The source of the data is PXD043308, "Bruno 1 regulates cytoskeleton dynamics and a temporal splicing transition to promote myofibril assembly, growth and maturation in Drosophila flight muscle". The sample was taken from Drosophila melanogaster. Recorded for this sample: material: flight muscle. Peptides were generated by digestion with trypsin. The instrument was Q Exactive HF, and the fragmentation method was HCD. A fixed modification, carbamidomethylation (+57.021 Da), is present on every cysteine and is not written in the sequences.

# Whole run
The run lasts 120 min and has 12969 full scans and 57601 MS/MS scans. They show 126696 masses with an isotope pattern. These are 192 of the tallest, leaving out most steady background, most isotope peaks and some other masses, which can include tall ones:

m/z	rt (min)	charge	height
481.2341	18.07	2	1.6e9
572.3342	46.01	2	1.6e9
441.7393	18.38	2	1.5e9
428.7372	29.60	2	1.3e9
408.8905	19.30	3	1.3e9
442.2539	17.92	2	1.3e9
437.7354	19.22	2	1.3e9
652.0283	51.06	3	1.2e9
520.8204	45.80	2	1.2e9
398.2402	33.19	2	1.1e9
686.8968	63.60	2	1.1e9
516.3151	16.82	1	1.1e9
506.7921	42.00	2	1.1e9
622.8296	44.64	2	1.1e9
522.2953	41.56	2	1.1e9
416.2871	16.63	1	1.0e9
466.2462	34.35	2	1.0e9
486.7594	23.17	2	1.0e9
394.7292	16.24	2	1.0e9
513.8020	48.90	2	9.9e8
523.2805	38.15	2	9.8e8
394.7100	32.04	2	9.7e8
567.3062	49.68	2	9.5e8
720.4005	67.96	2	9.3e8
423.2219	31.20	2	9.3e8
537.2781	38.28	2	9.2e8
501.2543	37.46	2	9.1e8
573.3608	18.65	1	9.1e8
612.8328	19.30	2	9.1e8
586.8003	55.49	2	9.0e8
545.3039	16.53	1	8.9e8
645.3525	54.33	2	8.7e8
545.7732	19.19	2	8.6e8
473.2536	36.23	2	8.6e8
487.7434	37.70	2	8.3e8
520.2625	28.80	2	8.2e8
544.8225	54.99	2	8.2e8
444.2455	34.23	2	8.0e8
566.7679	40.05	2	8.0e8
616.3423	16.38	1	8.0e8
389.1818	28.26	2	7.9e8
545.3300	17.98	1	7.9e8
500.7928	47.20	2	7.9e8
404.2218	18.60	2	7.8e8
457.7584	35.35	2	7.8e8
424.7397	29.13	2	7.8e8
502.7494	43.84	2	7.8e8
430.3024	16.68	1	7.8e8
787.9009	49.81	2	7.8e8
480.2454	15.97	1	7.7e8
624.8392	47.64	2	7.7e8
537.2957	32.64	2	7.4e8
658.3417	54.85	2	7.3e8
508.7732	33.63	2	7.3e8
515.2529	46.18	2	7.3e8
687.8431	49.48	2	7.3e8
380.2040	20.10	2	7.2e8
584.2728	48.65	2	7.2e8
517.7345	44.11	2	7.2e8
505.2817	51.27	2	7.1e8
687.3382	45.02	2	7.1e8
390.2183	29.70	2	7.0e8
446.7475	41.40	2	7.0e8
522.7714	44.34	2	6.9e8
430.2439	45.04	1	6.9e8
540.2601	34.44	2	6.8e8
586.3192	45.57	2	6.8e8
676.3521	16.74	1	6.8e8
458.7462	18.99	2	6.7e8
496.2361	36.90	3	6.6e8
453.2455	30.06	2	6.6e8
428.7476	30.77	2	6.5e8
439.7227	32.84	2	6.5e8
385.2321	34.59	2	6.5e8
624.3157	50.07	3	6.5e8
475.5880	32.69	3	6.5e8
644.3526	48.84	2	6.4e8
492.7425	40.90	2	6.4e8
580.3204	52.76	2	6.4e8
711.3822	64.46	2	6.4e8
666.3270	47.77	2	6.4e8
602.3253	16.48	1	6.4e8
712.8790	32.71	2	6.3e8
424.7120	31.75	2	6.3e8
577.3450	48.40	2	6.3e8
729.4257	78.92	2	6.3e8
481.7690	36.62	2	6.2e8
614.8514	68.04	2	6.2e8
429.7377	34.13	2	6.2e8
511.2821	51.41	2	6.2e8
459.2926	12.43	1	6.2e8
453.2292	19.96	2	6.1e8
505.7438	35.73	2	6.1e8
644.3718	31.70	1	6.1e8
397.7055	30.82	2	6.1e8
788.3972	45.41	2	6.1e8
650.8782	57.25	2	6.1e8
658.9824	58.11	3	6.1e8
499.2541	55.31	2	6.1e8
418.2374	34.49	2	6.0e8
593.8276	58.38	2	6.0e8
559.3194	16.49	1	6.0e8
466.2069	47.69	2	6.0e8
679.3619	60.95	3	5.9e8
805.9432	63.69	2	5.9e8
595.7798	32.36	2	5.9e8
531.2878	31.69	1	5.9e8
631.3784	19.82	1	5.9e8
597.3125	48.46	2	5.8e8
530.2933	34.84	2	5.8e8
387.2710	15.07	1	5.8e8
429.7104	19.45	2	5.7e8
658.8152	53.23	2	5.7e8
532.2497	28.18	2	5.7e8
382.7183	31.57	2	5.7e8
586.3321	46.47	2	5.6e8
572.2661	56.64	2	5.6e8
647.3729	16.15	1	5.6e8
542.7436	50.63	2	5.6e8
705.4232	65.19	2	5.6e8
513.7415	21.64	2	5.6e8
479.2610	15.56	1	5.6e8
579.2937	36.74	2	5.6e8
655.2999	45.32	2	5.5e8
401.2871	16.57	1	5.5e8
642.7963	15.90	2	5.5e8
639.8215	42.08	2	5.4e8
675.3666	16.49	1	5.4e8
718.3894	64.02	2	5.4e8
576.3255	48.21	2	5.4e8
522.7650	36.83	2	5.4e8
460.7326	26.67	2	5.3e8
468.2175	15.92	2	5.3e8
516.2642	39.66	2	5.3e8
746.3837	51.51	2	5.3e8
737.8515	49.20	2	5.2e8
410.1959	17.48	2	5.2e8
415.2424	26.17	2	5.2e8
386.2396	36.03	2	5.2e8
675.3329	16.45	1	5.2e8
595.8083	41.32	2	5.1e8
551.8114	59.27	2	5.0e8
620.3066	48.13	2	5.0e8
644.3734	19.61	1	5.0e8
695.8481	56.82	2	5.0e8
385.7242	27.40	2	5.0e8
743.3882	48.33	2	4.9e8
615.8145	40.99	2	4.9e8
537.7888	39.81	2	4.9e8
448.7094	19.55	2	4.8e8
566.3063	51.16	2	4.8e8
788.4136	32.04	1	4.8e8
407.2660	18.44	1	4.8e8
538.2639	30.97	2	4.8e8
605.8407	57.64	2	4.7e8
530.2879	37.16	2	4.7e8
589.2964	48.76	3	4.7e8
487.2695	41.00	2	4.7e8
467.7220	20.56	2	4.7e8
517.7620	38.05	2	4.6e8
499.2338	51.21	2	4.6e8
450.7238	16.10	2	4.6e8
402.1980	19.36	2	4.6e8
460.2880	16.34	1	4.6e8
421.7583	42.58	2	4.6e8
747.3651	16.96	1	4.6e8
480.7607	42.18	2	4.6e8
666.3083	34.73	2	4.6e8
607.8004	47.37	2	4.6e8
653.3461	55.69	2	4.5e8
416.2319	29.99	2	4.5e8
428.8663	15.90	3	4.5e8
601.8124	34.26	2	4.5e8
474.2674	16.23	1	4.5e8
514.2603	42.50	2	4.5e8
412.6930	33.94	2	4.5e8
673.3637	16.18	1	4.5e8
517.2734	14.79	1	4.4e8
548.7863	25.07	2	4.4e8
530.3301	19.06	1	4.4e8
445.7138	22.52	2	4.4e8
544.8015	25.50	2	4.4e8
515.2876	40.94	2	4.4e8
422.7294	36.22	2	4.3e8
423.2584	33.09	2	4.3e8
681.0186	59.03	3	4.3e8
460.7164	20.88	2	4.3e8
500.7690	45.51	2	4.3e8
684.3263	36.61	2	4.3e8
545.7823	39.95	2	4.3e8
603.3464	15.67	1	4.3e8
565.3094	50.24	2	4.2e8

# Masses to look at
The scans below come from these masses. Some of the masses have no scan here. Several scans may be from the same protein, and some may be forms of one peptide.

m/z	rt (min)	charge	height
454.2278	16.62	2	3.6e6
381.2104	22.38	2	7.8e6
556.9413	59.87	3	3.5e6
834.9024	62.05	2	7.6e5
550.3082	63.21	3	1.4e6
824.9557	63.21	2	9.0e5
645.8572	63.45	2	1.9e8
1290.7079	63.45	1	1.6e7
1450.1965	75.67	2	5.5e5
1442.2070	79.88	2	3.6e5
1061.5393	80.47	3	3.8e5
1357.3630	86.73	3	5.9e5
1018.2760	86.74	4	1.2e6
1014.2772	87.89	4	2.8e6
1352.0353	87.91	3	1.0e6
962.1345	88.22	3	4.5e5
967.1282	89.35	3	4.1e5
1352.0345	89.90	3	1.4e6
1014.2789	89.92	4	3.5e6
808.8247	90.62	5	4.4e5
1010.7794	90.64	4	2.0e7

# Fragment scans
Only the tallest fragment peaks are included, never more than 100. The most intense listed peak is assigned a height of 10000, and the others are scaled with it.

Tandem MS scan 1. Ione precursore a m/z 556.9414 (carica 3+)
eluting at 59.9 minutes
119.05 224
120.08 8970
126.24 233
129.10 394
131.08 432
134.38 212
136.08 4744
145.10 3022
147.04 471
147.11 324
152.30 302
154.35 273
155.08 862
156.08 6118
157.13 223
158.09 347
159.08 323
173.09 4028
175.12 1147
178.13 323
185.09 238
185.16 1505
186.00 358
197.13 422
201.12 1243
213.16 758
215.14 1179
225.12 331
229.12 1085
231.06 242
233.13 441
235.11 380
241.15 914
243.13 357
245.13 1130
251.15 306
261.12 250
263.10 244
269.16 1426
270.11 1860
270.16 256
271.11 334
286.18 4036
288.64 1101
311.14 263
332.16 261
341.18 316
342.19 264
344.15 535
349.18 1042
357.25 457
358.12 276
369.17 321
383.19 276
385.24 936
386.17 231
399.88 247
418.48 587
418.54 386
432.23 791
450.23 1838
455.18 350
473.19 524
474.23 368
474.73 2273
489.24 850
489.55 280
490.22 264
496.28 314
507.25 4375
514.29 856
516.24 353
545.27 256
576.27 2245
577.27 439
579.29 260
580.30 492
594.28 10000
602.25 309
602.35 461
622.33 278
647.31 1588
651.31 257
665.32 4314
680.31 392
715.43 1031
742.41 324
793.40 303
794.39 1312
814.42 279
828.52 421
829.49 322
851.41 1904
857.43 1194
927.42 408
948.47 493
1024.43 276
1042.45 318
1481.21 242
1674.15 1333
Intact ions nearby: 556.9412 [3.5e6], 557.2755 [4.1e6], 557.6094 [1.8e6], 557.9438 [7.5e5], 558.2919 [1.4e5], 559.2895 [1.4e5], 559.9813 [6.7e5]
Peptide: TALVELDDFASGTSSR (99%)
Fragment ions: [(594.28, "y(6)"), (120.08, "imm. F"), (507.25, "y(5)"), (665.32, "y(7)"), (286.18, "b(3)"), (173.09, "b(2)"), (145.10, "a(2)"), (576.27, "y(6)-H2O"), (450.23, "y(4)"), (647.31, "y(7)-H2O"), (185.16, "LV-CO internal"), (794.39, "y(8)-H2O"), (201.12, "VE-CO internal"), (857.43, "b(8)"), (215.14, "EL-CO internal"), (175.12, "y(1)"), (245.13, "y(2)-NH3"), (288.64, "y(6)-H2O(2+)"), (229.12, "VE internal"), (349.18, "y(3)"), (385.24, "b(4)"), (155.08, "b(2)-H2O"), (514.29, "b(5)"), (489.24, "y(5)-H2O"), (432.23, "y(4)-H2O"), (213.16, "LV internal"), (344.15, "LDD internal"), (473.19, "ELDD internal"), (357.25, "a(4)"), (131.08, "AS-CO internal"), (927.42, "y(9)"), (235.11, "DF-CO internal"), (243.13, "EL internal"), (158.09, "y(1)-NH3"), (225.12, "EL-H2O internal"), (159.08, "AS internal"), (1042.45, "y(10)"), (496.28, "b(5)-H2O"), (1024.43, "y(10)-H2O"), (490.22, "y(5)-NH3"), (332.16, "y(3)-NH3"), (263.10, "DF internal"), (231.06, "DD internal")]

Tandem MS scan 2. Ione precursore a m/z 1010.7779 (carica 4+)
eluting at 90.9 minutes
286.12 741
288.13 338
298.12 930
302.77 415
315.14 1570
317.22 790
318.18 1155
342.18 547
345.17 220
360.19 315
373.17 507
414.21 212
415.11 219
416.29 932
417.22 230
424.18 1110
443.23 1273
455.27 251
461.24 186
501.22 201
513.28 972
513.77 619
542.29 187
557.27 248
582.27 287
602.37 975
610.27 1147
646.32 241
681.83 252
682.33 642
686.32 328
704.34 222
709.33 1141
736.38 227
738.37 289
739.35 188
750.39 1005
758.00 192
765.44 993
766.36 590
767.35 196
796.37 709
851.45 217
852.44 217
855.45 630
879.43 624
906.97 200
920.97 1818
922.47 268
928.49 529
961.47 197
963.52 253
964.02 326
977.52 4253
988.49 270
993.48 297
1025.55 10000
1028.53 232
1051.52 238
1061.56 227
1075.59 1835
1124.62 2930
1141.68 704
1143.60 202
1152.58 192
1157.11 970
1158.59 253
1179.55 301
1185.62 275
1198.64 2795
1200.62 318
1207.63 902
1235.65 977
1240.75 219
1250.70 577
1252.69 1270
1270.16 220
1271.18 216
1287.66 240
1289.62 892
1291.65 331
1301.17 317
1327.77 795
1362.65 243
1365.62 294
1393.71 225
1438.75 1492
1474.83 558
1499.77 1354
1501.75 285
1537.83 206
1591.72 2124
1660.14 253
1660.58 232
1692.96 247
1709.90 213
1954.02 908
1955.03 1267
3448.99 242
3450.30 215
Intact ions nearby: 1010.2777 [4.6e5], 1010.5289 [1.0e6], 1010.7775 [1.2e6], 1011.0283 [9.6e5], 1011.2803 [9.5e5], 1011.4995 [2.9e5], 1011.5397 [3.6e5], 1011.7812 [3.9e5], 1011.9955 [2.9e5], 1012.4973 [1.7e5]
Peptide: ATMLESAPHLTHPLPIMLPVYTWWQVPYYWVGIK isolated at M+2 (99%)
Fragment ions: [(1025.55, "y(8)"), (977.52, "b(18)(2+)"), (1124.62, "y(9)"), (1198.64, "b(22)-H2O(2+)"), (1075.59, "b(20)(2+)"), (920.97, "b(17)(2+)"), (315.14, "WQ internal"), (1438.75, "y(11)"), (1499.77, "b(14)"), (1252.69, "y(10)"), (1955.03, "b(18) iso1"), (610.27, "PYYW internal"), (709.33, "PYYWV internal"), (424.18, "PYY internal"), (750.39, "b(14)(2+)"), (765.44, "y(6)"), (1235.65, "y(10)-NH3"), (602.37, "y(5)"), (513.28, "y(8)(2+)"), (1157.11, "b(21)(2+)"), (416.29, "y(4)"), (1954.02, "b(18)"), (1207.63, "b(22)(2+)"), (1289.62, "b(12)"), (317.22, "y(3)"), (286.12, "b(3)-H2O"), (855.45, "b(16)(2+)"), (766.36, "PYYWVG internal"), (342.18, "PIM internal"), (928.49, "y(7)"), (373.17, "WW internal"), (288.13, "TW internal"), (1291.65, "b(23)-H2O(2+)"), (686.32, "b(7)-H2O"), (360.19, "PVY internal"), (455.27, "LPIM internal"), (1051.52, "b(10)"), (417.22, "b(4)"), (1393.71, "b(24)(2+)"), (704.34, "b(7)"), (345.17, "WW-CO internal"), (1270.16, "y(20)(2+)"), (1709.90, "b(16)"), (414.21, "WQV internal"), (501.22, "WWQ internal"), (1152.58, "b(11)"), (461.24, "PVYT internal")]

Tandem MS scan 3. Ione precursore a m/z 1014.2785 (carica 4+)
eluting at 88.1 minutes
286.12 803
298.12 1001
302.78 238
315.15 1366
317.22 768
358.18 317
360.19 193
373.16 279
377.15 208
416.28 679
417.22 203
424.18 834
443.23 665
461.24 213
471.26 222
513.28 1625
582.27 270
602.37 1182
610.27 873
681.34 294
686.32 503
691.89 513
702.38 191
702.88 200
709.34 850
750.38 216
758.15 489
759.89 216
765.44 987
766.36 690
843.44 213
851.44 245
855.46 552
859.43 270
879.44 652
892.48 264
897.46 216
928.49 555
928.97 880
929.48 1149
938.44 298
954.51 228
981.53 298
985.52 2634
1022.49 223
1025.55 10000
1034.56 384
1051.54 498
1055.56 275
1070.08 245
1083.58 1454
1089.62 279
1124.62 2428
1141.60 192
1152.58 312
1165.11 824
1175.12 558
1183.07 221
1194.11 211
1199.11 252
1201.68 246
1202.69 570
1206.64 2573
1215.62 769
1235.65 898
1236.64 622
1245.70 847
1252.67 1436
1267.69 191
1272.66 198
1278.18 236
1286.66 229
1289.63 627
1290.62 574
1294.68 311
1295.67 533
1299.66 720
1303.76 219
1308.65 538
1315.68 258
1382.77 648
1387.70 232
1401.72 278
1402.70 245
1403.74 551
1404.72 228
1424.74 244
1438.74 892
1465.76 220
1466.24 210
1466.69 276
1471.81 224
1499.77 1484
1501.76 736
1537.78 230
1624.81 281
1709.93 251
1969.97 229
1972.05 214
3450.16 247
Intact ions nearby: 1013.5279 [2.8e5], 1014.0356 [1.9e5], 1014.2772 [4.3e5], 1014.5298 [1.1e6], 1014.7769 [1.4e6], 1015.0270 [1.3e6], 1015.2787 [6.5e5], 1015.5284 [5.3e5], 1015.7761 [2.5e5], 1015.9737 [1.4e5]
Peptide: ATMLESAPHLTHPLPIM(ox)LPVYTWWQVPYYWVGIK (99%)
Fragment ions: [(1025.55, "y(8)"), (985.52, "b(18)(2+)"), (1206.64, "b(22)-H2O(2+)"), (1124.62, "y(9)"), (513.28, "y(8)(2+)"), (1499.77, "b(14)"), (1083.58, "b(20)(2+)"), (1252.67, "y(10)"), (315.15, "WQ internal"), (602.37, "y(5)"), (765.44, "y(6)"), (1235.65, "y(10)-NH3"), (1438.74, "y(11)"), (928.97, "b(17)(2+)"), (610.27, "PYYW internal"), (709.34, "PYYWV internal"), (424.18, "PYY internal"), (1165.11, "b(21)(2+)"), (286.12, "b(3)-H2O"), (1215.62, "b(22)(2+)"), (317.22, "y(3)"), (1299.66, "b(23)-H2O(2+)"), (766.36, "PYYWVG internal"), (416.28, "y(4)"), (1289.63, "b(12)"), (928.49, "y(7)"), (855.46, "b(16)(2+)"), (1308.65, "b(23)(2+)"), (686.32, "b(7)-H2O"), (1051.54, "b(10)"), (358.18, "PIM(ox) internal"), (1152.58, "b(11)"), (1294.68, "y(32)(3+)"), (938.44, "b(9)"), (1624.81, "y(12)"), (373.16, "WW internal"), (1401.72, "b(24)(2+)"), (1709.93, "b(16)"), (1278.18, "y(20)(2+)"), (1969.97, "y(15)-H2O"), (471.26, "LPIM(ox) internal"), (1465.76, "b(25)(2+)"), (750.38, "b(14)(2+)"), (461.24, "PVYT internal"), (417.22, "b(4)"), (360.19, "PVY internal")]

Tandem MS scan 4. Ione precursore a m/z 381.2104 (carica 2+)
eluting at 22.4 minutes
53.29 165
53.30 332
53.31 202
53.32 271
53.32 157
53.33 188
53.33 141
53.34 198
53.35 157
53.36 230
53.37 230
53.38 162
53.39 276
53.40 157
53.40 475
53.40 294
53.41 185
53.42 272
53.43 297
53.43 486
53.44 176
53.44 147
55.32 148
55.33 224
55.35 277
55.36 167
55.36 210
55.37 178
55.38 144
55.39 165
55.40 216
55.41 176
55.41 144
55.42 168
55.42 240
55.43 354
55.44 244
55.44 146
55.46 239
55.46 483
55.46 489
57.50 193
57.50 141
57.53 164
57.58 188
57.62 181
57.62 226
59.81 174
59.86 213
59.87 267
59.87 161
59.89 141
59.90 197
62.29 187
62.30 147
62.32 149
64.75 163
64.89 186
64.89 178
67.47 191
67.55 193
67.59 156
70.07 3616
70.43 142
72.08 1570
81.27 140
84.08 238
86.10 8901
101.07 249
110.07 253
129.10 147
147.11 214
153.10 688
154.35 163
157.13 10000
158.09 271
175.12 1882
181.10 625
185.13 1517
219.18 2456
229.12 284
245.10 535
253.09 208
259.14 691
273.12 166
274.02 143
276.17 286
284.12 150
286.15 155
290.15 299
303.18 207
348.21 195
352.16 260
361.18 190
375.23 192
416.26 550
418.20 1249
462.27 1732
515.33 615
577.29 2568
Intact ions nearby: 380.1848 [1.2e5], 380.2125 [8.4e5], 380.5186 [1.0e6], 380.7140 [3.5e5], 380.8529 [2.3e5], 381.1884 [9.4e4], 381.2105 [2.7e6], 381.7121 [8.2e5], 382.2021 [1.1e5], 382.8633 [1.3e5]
Peptide: AIDSVTR (50%); or ALDSVTR (50%)
Fragment ions for the leading candidate: [(157.13, "a(2)"), (86.10, "imm. L/I"), (577.29, "y(5)"), (175.12, "y(1)"), (462.27, "y(4)"), (72.08, "imm. V"), (185.13, "b(2)"), (259.14, "y(2)-NH3"), (276.17, "y(2)"), (229.12, "ID internal"), (158.09, "y(1)-NH3"), (375.23, "y(3)")]

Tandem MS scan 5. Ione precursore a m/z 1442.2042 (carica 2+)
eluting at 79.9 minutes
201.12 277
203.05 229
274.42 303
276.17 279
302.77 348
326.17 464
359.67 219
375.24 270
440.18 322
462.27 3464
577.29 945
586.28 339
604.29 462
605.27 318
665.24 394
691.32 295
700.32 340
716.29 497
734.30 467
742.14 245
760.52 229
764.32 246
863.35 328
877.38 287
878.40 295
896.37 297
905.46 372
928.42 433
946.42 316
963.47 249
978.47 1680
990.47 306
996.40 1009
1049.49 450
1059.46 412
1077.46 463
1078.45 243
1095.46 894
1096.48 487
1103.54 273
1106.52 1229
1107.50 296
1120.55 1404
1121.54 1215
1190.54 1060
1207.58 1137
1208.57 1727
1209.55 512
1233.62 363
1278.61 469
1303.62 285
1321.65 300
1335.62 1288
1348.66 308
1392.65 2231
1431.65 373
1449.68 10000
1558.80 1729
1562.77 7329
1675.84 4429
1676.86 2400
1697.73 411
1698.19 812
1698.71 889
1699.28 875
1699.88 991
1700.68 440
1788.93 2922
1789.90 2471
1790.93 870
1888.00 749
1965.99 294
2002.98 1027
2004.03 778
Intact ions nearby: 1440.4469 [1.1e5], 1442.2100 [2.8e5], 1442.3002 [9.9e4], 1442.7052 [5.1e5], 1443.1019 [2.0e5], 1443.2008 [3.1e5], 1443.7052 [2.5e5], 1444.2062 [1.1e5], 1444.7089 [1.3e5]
Peptide: SLMSGEEFDVLIIGGGATGAGCALDSVTR (99%)
Fragment ions: [(1449.68, "y(16)"), (1562.77, "y(17)"), (1675.84, "y(18)"), (462.27, "y(4)"), (1788.93, "y(19)"), (1392.65, "y(15)"), (1208.57, "b(11)"), (978.47, "y(9)"), (1335.62, "y(14)"), (1106.52, "y(11)"), (1207.58, "y(12)"), (1190.54, "b(11)-H2O"), (2002.98, "y(21)"), (996.40, "b(9)"), (577.29, "y(5)"), (1095.46, "b(10)"), (1888.00, "y(20)"), (716.29, "b(7)-H2O"), (1278.61, "y(13)"), (734.30, "b(7)"), (1077.46, "b(10)-H2O"), (1049.49, "y(10)"), (1431.65, "y(16)-H2O"), (863.35, "b(8)-H2O"), (605.27, "b(6)"), (1321.65, "b(12)"), (1303.62, "b(12)-H2O"), (276.17, "y(2)"), (201.12, "b(2)"), (375.24, "y(3)")]

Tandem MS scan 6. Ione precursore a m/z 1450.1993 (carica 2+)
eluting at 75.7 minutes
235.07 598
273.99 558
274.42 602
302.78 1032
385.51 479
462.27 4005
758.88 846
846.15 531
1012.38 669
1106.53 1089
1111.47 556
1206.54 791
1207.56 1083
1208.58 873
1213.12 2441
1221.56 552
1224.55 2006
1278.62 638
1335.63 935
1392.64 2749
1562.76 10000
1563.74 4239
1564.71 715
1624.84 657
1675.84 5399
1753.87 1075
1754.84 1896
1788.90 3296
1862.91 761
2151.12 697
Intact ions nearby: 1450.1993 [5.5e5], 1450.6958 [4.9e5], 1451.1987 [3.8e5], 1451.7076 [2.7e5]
Compared with scan 5, this peptide measures about 15.99 Da heavier. Shared peaks include that scan's y(11), y(12), y(13), y(14), y(15), y(17), y(18) and y(19). Shifted by that mass: that scan's b(9) to 1012.38, b(10) to 1111.47, b(11) to 1224.55.
Peptide: SLM(ox)SGEEFDVLIIGGGATGAGCALDSVTR (90%)
Fragment ions: [(1562.76, "y(17)"), (1675.84, "y(18)"), (462.27, "y(4)"), (1788.90, "y(19)"), (1392.64, "y(15)"), (1224.55, "b(11)"), (1106.53, "y(11)"), (1207.56, "y(12)"), (1335.63, "y(14)"), (1206.54, "b(11)-H2O"), (1012.38, "b(9)"), (1278.62, "y(13)"), (1111.47, "b(10)")]

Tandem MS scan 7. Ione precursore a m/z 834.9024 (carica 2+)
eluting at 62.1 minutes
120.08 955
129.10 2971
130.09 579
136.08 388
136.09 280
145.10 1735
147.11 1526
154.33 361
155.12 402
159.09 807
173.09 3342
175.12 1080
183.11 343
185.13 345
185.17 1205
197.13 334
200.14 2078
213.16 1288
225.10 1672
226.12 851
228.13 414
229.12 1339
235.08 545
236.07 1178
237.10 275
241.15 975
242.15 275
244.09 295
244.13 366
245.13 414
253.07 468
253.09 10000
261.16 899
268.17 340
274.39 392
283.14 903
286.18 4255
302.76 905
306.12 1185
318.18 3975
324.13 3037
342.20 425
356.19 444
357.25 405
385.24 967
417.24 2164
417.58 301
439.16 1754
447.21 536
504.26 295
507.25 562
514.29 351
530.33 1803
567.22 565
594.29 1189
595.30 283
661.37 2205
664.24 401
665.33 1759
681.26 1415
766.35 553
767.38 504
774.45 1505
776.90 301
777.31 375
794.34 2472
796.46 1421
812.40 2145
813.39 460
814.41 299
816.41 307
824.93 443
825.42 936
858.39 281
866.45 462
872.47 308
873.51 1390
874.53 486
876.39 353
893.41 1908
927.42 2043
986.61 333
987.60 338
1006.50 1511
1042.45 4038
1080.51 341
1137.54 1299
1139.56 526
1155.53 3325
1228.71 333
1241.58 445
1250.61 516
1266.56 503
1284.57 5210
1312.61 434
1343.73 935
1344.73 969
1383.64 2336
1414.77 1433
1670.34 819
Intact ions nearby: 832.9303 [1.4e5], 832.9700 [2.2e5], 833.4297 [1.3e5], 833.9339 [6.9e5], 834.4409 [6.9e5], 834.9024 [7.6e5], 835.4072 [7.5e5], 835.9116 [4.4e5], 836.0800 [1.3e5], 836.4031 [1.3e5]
The same neutral mass as scan 1, in a different charge state, but 2 min later. Recurring here: scan 1's b(4), b(5), y(1), y(5), y(6), y(7), y(9) and y(10).
Peptide: TALVELDDFASGTSSR (90%)
Fragment ions: [(1284.57, "y(12)"), (286.18, "b(3)"), (1042.45, "y(10)"), (173.09, "b(2)"), (1155.53, "y(11)"), (1383.64, "y(13)"), (812.40, "y(8)"), (927.42, "y(9)"), (665.33, "y(7)"), (145.10, "a(2)"), (594.29, "y(6)"), (175.12, "y(1)"), (385.24, "b(4)"), (120.08, "imm. F"), (507.25, "y(5)"), (1266.56, "y(12)-H2O"), (342.20, "LVE internal"), (357.25, "a(4)"), (514.29, "b(5)"), (268.17, "b(3)-H2O")]
Likely also present: DHADQNIVIMLVGNK [z=2] - y(1) 147.11, b(2) 253.09, y(2) 261.16, y(3) 318.18, b(3) 324.13, y(4) 417.24, b(4) 439.16, y(5) 530.33, b(5) 567.22, y(6) 661.37, b(6) 681.26, y(7) 774.45, b(7) 794.34, y(9) 986.61, b(9) 1006.50, b(10) 1137.54, y(11) 1228.71, y(13) 1414.77

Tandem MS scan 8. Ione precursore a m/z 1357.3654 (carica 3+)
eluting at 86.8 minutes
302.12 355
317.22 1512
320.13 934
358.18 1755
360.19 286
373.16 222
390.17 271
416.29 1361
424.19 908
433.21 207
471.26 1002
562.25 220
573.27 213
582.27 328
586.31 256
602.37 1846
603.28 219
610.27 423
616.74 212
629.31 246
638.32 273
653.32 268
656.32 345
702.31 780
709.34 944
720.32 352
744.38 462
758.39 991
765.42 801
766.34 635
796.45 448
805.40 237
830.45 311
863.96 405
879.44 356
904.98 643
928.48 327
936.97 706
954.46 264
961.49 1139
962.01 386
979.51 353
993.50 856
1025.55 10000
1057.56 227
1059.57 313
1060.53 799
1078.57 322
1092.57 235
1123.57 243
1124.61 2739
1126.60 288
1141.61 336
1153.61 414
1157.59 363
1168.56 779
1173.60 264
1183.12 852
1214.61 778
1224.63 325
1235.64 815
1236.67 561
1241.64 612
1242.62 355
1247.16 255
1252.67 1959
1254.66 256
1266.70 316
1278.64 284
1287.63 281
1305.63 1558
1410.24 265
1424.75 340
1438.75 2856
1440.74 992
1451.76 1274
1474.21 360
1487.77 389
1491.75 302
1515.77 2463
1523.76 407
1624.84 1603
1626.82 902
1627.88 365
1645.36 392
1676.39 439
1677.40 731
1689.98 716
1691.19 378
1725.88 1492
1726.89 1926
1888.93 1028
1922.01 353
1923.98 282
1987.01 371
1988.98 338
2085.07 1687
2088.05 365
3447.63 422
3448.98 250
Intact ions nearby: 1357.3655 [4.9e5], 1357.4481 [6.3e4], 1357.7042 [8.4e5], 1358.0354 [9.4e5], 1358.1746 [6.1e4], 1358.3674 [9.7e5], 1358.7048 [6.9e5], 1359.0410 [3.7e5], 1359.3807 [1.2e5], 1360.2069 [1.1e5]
Against scan 3, the neutral mass is about 15.99 Da heavier. Shared peaks include scan 3's y(5), y(6), y(7), y(8), y(9), y(10), y(11) and y(12). Moved by the same mass, divided by the ion's charge: scan 3's b(4) to 433.21, b(11) to 1168.56, b(12) to 1305.63, b(14) to 1515.77, b(14)(2+) to 758.39.
Peptide: ATM(ox)LESAPHLTHPLPIM(ox)LPVYTWWQVPYYWVGIK (99%)
Fragment ions: [(1025.55, "y(8)"), (1438.75, "y(11)"), (1124.61, "y(9)"), (1515.77, "b(14)"), (1252.67, "y(10)"), (1726.89, "b(16) iso1"), (602.37, "y(5)"), (358.18, "PIM(ox) internal"), (2085.07, "y(16)"), (1624.84, "y(12)"), (1305.63, "b(12)"), (317.22, "y(3)"), (1725.88, "b(16)"), (416.29, "y(4)"), (1451.76, "y(23)(2+)"), (1888.93, "y(14)"), (471.26, "LPIM(ox) internal"), (758.39, "b(14)(2+)"), (709.34, "PYYWV internal"), (320.13, "b(3)"), (424.19, "PYY internal"), (993.50, "b(18)(2+)"), (1235.64, "y(10)-NH3"), (765.42, "y(6)"), (702.31, "b(7)-H2O"), (1168.56, "b(11)"), (1214.61, "b(22)-H2O(2+)"), (936.97, "b(17)(2+)"), (610.27, "PYYW internal"), (1487.77, "a(14)"), (302.12, "b(3)-H2O"), (1922.01, "b(18)-CH4SO"), (720.32, "b(7)"), (656.32, "b(7)-CH4SO"), (928.48, "y(7)"), (360.19, "PVY internal"), (1287.63, "b(12)-H2O"), (390.17, "M(ox)LE internal"), (653.32, "b(12)(2+)"), (586.31, "PHLTH internal"), (373.16, "WW internal"), (562.25, "b(5)"), (433.21, "b(4)")]

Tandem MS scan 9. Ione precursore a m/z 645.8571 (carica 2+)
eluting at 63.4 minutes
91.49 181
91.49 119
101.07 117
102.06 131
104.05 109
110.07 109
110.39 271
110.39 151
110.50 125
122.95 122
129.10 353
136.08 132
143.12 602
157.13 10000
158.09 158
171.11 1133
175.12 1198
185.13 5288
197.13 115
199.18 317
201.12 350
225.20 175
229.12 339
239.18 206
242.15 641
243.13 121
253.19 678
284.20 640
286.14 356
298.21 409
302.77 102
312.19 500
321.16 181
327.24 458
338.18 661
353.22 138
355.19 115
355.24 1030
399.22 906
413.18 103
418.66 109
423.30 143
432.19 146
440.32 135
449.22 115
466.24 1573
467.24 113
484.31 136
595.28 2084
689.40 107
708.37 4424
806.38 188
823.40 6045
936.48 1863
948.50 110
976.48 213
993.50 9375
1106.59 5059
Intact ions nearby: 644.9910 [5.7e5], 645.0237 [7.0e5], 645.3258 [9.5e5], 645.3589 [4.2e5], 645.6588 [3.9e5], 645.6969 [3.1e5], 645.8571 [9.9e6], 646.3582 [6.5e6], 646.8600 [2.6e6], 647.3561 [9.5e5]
Peptide: AILGLDLEQYR (99%)
Fragment ions: [(157.13, "a(2)"), (993.50, "y(8)"), (823.40, "y(6)"), (185.13, "b(2)"), (1106.59, "y(9)"), (708.37, "y(5)"), (595.28, "y(4)"), (936.48, "y(7)"), (466.24, "y(3)"), (175.12, "y(1)"), (171.11, "LG internal"), (355.24, "b(4)"), (399.22, "LGLD internal"), (338.18, "y(2)"), (284.20, "ILG internal"), (143.12, "LG-CO internal"), (327.24, "a(4)"), (298.21, "b(3)"), (286.14, "GLD internal"), (201.12, "LD-CO internal"), (229.12, "LD internal"), (976.48, "y(8)-NH3"), (806.38, "y(6)-NH3"), (321.16, "y(2)-NH3"), (158.09, "y(1)-NH3"), (136.08, "imm. Y"), (102.06, "imm. E"), (243.13, "LE internal"), (101.07, "imm. Q"), (449.22, "y(3)-NH3")]

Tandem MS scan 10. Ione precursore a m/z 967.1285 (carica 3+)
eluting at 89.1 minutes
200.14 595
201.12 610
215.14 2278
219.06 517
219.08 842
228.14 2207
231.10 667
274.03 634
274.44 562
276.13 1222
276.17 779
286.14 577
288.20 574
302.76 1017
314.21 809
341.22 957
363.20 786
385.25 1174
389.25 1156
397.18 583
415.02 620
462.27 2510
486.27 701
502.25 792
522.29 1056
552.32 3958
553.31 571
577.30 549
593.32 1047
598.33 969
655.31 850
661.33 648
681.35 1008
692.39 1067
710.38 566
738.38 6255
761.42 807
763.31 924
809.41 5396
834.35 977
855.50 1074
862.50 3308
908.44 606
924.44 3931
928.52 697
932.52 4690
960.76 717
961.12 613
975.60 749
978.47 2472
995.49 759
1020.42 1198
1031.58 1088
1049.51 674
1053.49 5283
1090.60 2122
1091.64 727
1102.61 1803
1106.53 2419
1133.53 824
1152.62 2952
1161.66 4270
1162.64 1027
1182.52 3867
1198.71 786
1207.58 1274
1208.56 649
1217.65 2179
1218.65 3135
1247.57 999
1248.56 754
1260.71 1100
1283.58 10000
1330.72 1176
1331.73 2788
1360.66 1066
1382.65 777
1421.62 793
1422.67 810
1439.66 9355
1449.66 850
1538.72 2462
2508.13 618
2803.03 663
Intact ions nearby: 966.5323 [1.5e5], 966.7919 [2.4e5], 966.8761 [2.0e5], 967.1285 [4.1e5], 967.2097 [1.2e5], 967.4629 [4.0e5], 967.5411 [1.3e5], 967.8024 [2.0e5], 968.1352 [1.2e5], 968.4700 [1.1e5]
The same neutral mass as scan 6, in a different charge state, but 13 min later. The peaks in common include scan 6's y(4), y(11) and y(12).
Peptide: SLM(ox)SGEEFDVLIIGGGATGAGCALDSVTR (90%)
Fragment ions: [(462.27, "y(4)"), (978.47, "y(9)"), (1106.53, "y(11)"), (1207.58, "y(12)"), (761.42, "y(7)"), (276.17, "y(2)"), (1049.51, "y(10)"), (961.12, "precursor-H2O(3+)"), (201.12, "b(2)"), (577.30, "y(5)")]
Likely also present: MSMQDGIAWLNLVGVTEEDAGEYTLR [z=3] - b(2) 219.08, y(2) 288.20, y(3) 389.25, y(4) 552.32, y(6) 738.38, b(7) 763.31, y(7) 809.41, b(8) 834.35, y(8) 924.44, b(9) 1020.42, y(9) 1053.49, y(10) 1182.52, y(11) 1283.58, y(12) 1382.65, y(13) 1439.66

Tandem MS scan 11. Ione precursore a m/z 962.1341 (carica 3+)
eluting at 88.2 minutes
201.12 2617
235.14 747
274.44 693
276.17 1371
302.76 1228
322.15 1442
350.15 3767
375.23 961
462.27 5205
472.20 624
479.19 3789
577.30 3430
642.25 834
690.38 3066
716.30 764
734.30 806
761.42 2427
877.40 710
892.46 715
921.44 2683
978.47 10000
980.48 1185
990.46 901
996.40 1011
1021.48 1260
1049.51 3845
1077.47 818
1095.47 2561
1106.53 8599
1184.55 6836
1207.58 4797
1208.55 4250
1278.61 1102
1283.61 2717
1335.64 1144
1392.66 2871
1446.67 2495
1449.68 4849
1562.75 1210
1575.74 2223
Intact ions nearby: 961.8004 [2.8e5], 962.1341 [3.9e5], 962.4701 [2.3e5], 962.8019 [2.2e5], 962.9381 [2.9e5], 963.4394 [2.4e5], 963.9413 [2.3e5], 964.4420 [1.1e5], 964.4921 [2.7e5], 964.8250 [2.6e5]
Peptide: SLMSGEEFDVLIIGGGATGAGCALDSVTR isolated at M+1 (99%)
Fragment ions: [(978.47, "y(9)"), (1106.53, "y(11)"), (462.27, "y(4)"), (1449.68, "y(16)"), (1207.58, "y(12)"), (1208.55, "b(11)"), (1049.51, "y(10)"), (577.30, "y(5)"), (690.38, "y(6)"), (1392.66, "y(15)"), (921.44, "y(8)"), (201.12, "b(2)"), (1095.47, "b(10)"), (761.42, "y(7)"), (276.17, "y(2)"), (1562.75, "y(17)"), (1335.64, "y(14)"), (1278.61, "y(13)"), (996.40, "b(9)"), (375.23, "y(3)"), (1077.47, "b(10)-H2O"), (734.30, "b(7)"), (716.30, "b(7)-H2O")]

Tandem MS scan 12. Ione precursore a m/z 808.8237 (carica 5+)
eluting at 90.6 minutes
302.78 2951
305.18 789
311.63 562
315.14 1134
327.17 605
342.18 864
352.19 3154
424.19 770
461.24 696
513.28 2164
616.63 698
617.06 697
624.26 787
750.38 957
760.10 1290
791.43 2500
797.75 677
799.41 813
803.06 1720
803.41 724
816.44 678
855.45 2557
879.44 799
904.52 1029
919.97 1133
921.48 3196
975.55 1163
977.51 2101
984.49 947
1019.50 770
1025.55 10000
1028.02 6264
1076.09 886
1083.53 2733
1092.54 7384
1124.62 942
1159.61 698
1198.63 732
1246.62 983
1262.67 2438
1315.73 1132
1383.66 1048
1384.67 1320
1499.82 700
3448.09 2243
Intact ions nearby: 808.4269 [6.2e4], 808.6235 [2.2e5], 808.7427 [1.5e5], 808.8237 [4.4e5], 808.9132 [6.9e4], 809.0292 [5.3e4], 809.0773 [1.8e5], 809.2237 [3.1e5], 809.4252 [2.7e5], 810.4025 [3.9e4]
Peptide: ATMLESAPHLTHPLPIMLPVYTWWQVPYYWVGIK isolated at M+2 (55%)
Fragment ions: [(1025.55, "y(8)"), (855.45, "b(16)(2+)"), (513.28, "y(8)(2+)"), (977.51, "b(18)(2+)"), (750.38, "b(14)(2+)"), (1124.62, "y(9)"), (342.18, "PIM internal"), (424.19, "PYY internal"), (1198.63, "b(22)-H2O(2+)"), (461.24, "PVYT internal")]

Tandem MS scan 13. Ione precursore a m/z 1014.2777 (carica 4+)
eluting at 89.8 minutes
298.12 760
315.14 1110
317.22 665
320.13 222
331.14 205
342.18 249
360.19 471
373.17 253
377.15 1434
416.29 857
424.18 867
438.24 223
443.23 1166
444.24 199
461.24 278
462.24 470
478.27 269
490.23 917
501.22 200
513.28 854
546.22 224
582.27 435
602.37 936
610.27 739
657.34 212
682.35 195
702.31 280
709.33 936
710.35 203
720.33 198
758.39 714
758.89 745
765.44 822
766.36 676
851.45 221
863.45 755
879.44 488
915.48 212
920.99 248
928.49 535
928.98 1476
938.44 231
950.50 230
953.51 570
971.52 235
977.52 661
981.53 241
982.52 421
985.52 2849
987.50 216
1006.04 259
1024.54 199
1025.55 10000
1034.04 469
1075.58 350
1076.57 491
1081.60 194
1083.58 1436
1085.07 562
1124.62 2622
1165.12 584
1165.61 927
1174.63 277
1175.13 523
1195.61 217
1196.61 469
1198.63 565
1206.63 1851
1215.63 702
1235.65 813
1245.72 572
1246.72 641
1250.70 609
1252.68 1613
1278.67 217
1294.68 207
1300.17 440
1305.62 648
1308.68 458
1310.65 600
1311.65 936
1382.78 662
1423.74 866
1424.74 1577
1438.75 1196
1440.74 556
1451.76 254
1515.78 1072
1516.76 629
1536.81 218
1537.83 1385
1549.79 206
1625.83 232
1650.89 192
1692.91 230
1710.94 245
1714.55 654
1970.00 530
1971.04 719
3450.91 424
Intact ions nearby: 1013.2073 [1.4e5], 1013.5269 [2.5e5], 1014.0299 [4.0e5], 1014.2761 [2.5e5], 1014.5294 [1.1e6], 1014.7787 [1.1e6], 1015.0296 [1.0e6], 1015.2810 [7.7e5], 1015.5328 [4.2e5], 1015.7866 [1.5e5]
Same precursor as scan 3, but 2 min later. A modification may sit on another residue here, which would move the fragments between the two sites. Shared peaks include that scan's y(6), y(7), y(8), y(8)(2+), y(9), y(10), y(11) and y(32)(3+).
Peptide: ATM(ox)LESAPHLTHPLPIMLPVYTWWQVPYYWVGIK (99%)
Fragment ions: [(1025.55, "y(8)"), (985.52, "b(18)(2+)"), (1124.62, "y(9)"), (1206.63, "b(22)-H2O(2+)"), (1252.68, "y(10)"), (928.98, "b(17)(2+)"), (1083.58, "b(20)(2+)"), (1438.75, "y(11)"), (315.14, "WQ internal"), (1515.78, "b(14)"), (709.33, "PYYWV internal"), (602.37, "y(5)"), (1165.61, "b(21)(2+) iso1"), (424.18, "PYY internal"), (416.29, "y(4)"), (513.28, "y(8)(2+)"), (765.44, "y(6)"), (1235.65, "y(10)-NH3"), (863.45, "b(16)(2+)"), (758.89, "b(14)(2+) iso1"), (610.27, "PYYW internal"), (758.39, "b(14)(2+)"), (1215.63, "b(22)(2+)"), (317.22, "y(3)"), (1305.62, "b(12)"), (1165.12, "b(21)(2+)"), (928.49, "y(7)"), (1970.00, "b(18)"), (360.19, "PVY internal"), (1034.04, "b(19)(2+)"), (1308.68, "b(23)(2+)"), (702.31, "b(7)-H2O"), (461.24, "PVYT internal"), (373.17, "WW internal"), (342.18, "PIM internal"), (320.13, "b(3)"), (657.34, "b(18)(3+)"), (1294.68, "y(32)(3+)"), (501.22, "WWQ internal"), (720.33, "b(7)")]

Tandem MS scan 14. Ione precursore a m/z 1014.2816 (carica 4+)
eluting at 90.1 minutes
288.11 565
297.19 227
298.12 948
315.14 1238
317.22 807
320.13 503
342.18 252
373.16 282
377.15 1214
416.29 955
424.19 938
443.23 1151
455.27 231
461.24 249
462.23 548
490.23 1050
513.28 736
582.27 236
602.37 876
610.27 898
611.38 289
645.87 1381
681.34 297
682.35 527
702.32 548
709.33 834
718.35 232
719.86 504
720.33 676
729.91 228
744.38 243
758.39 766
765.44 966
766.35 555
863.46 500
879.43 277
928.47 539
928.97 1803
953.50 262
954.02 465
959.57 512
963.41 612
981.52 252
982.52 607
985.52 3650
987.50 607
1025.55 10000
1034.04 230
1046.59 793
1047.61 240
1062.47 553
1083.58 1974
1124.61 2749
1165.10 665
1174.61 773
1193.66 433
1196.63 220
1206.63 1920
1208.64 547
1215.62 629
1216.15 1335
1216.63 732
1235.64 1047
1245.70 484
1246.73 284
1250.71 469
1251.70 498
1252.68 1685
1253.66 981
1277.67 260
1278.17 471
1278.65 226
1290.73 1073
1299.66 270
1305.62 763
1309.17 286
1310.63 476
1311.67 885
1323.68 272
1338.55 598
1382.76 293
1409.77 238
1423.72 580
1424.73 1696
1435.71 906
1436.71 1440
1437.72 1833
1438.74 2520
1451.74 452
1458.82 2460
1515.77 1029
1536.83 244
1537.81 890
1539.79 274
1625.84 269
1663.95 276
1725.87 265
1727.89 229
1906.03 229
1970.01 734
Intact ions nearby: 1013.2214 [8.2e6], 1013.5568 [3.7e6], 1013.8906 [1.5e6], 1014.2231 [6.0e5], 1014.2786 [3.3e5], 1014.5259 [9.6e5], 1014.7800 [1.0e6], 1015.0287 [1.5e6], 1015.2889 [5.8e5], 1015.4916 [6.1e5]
Same precursor as scan 3, but 2 min later. A modification may sit on another residue here, which would move the fragments between the two sites. Recurring here: that scan's y(4), y(5), y(6), y(8), y(8)(2+), y(9), y(10) and y(11).
Peptide: ATM(ox)LESAPHLTHPLPIMLPVYTWWQVPYYWVGIK (99%)
Fragment ions: [(1025.55, "y(8)"), (985.52, "b(18)(2+)"), (1124.61, "y(9)"), (1438.74, "y(11)"), (1083.58, "b(20)(2+)"), (1206.63, "b(22)-H2O(2+)"), (928.97, "b(17)(2+)"), (1252.68, "y(10)"), (315.14, "WQ internal"), (1235.64, "y(10)-NH3"), (1515.77, "b(14)"), (765.44, "y(6)"), (416.29, "y(4)"), (424.19, "PYY internal"), (610.27, "PYYW internal"), (602.37, "y(5)"), (709.33, "PYYWV internal"), (317.22, "y(3)"), (758.39, "b(14)(2+)"), (1305.62, "b(12)"), (513.28, "y(8)(2+)"), (1970.01, "b(18)"), (720.33, "b(7)"), (1165.10, "b(21)(2+)"), (1215.62, "b(22)(2+)"), (766.35, "PYYWVG internal"), (702.32, "b(7)-H2O"), (320.13, "b(3)"), (863.46, "b(16)(2+)"), (373.16, "WW internal"), (1299.66, "b(23)-H2O(2+)"), (1725.87, "b(16)"), (342.18, "PIM internal"), (461.24, "PVYT internal"), (1034.04, "b(19)(2+)"), (1906.03, "b(18)-CH4SO")]

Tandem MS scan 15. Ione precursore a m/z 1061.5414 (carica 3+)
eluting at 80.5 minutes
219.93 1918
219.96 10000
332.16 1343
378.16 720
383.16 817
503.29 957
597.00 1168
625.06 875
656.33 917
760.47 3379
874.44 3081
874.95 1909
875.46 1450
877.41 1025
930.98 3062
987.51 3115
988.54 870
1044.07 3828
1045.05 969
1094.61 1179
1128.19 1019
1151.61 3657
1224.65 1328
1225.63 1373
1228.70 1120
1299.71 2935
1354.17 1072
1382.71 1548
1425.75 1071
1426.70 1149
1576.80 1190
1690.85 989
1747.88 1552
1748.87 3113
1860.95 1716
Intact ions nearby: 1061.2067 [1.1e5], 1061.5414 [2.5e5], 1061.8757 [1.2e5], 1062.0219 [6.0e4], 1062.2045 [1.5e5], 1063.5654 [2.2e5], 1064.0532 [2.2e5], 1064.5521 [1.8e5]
Peptide: SLMSGEEFDVLIIGGGATGAGCALDSVTRGLK isolated at M+1 (90%)
Fragment ions: [(1044.07, "y(22)(2+)"), (760.47, "y(7)"), (987.51, "y(21)(2+)"), (1748.87, "y(19) iso1"), (874.44, "y(19)(2+)"), (930.98, "y(20)(2+)"), (1860.95, "y(20)"), (1747.88, "y(19)"), (332.16, "b(3)"), (1224.65, "y(25)(2+)"), (1576.80, "y(16)"), (1690.85, "y(18)")]

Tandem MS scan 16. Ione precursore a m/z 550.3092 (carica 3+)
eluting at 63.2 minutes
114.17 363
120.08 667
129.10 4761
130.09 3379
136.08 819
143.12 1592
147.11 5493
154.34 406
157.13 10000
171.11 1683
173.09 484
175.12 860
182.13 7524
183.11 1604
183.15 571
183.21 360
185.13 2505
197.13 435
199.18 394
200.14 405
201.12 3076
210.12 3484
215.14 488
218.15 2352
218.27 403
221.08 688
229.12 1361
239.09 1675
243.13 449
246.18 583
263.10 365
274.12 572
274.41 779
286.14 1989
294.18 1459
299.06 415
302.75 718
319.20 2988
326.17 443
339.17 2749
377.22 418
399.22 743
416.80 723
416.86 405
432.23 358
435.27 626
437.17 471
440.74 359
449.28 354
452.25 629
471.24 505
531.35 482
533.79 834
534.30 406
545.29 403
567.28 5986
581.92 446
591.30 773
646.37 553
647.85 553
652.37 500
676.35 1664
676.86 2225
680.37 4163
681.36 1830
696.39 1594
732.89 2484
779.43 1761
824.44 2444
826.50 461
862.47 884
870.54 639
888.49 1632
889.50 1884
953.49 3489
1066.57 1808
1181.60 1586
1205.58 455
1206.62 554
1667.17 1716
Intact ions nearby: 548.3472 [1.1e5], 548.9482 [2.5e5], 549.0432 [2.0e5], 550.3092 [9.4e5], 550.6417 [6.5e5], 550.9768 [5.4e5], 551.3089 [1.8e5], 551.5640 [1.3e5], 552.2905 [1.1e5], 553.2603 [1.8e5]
Against scan 9, the neutral mass is about 358.21 Da heavier. Shared peaks include scan 9's b(2). Shifted by that mass: that scan's y(2) to 696.39 (y(5) here), y(3) to 824.44 (y(6) here), y(4) to 953.49 (y(7) here), y(5) to 1066.57 (y(8) here), y(6) to 1181.60 (y(9) here).
Peptide: AILGLDLEQYRMVK (99%)
Fragment ions: [(157.13, "a(2)"), (147.11, "y(1)"), (129.10, "y(1)-H2O"), (953.49, "y(7)"), (130.09, "y(1)-NH3"), (185.13, "b(2)"), (732.89, "y(12)(2+)"), (824.44, "y(6)"), (676.86, "y(11)(2+) iso1"), (286.14, "GLD internal"), (1066.57, "y(8)"), (676.35, "y(11)(2+)"), (696.39, "y(5)"), (1181.60, "y(9)"), (533.79, "y(8)(2+)"), (136.08, "imm. Y"), (591.30, "y(9)(2+)"), (399.22, "LGLD internal"), (246.18, "y(2)"), (647.85, "y(10)(2+)"), (471.24, "LDLE internal"), (377.22, "y(3)")]

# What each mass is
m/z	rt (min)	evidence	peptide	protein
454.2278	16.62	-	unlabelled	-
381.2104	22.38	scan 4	AIDSVTR (I or L uncertain)	Gpo1
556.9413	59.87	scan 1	TALVELDDFASGTSSR	Gpo1
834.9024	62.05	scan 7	TALVELDDFASGTSSR	Gpo1
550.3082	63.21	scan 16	AILGLDLEQYRMVK	Gpo1
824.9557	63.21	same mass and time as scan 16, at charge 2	AILGLDLEQYRMVK	Gpo1
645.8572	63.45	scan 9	AILGLDLEQYR	Gpo1
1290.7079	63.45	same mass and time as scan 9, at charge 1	AILGLDLEQYR	Gpo1
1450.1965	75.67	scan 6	SLM(ox)SGEEFDVLIIGGGATGAGCALDSVTR	Gpo1
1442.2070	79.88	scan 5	SLMSGEEFDVLIIGGGATGAGCALDSVTR	Gpo1
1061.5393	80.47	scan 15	SLMSGEEFDVLIIGGGATGAGCALDSVTRGLK isolated at M+1	Gpo1
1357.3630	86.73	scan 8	ATM(ox)LESAPHLTHPLPIM(ox)LPVYTWWQVPYYWVGIK	Gpo1
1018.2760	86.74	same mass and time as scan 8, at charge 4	ATM(ox)LESAPHLTHPLPIM(ox)LPVYTWWQVPYYWVGIK	Gpo1
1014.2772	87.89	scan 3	ATMLESAPHLTHPLPIM(ox)LPVYTWWQVPYYWVGIK	Gpo1
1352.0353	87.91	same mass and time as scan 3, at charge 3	ATMLESAPHLTHPLPIM(ox)LPVYTWWQVPYYWVGIK	Gpo1
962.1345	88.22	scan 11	SLMSGEEFDVLIIGGGATGAGCALDSVTR isolated at M+1	Gpo1
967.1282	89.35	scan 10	SLM(ox)SGEEFDVLIIGGGATGAGCALDSVTR	Gpo1
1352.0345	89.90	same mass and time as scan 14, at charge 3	ATM(ox)LESAPHLTHPLPIMLPVYTWWQVPYYWVGIK	Gpo1
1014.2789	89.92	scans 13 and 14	ATM(ox)LESAPHLTHPLPIMLPVYTWWQVPYYWVGIK	Gpo1
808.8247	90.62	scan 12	ATMLESAPHLTHPLPIMLPVYTWWQVPYYWVGIK isolated at M+2 (uncertain)	Gpo1, if the peptide is right
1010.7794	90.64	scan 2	ATMLESAPHLTHPLPIMLPVYTWWQVPYYWVGIK isolated at M+2	Gpo1

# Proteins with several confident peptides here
- Scans 1, 2, 3, 4, 5, 6, 7, 8, 9, 10, 11, 13, 14, 15 and 16: 7 peptides of Glycerol-3-phosphate dehydrogenase (Gpo1, Q7K569). These scans cover residues 57-104, 119-132 and 139-172 of its 724 residues. Scan 12 may belong here too.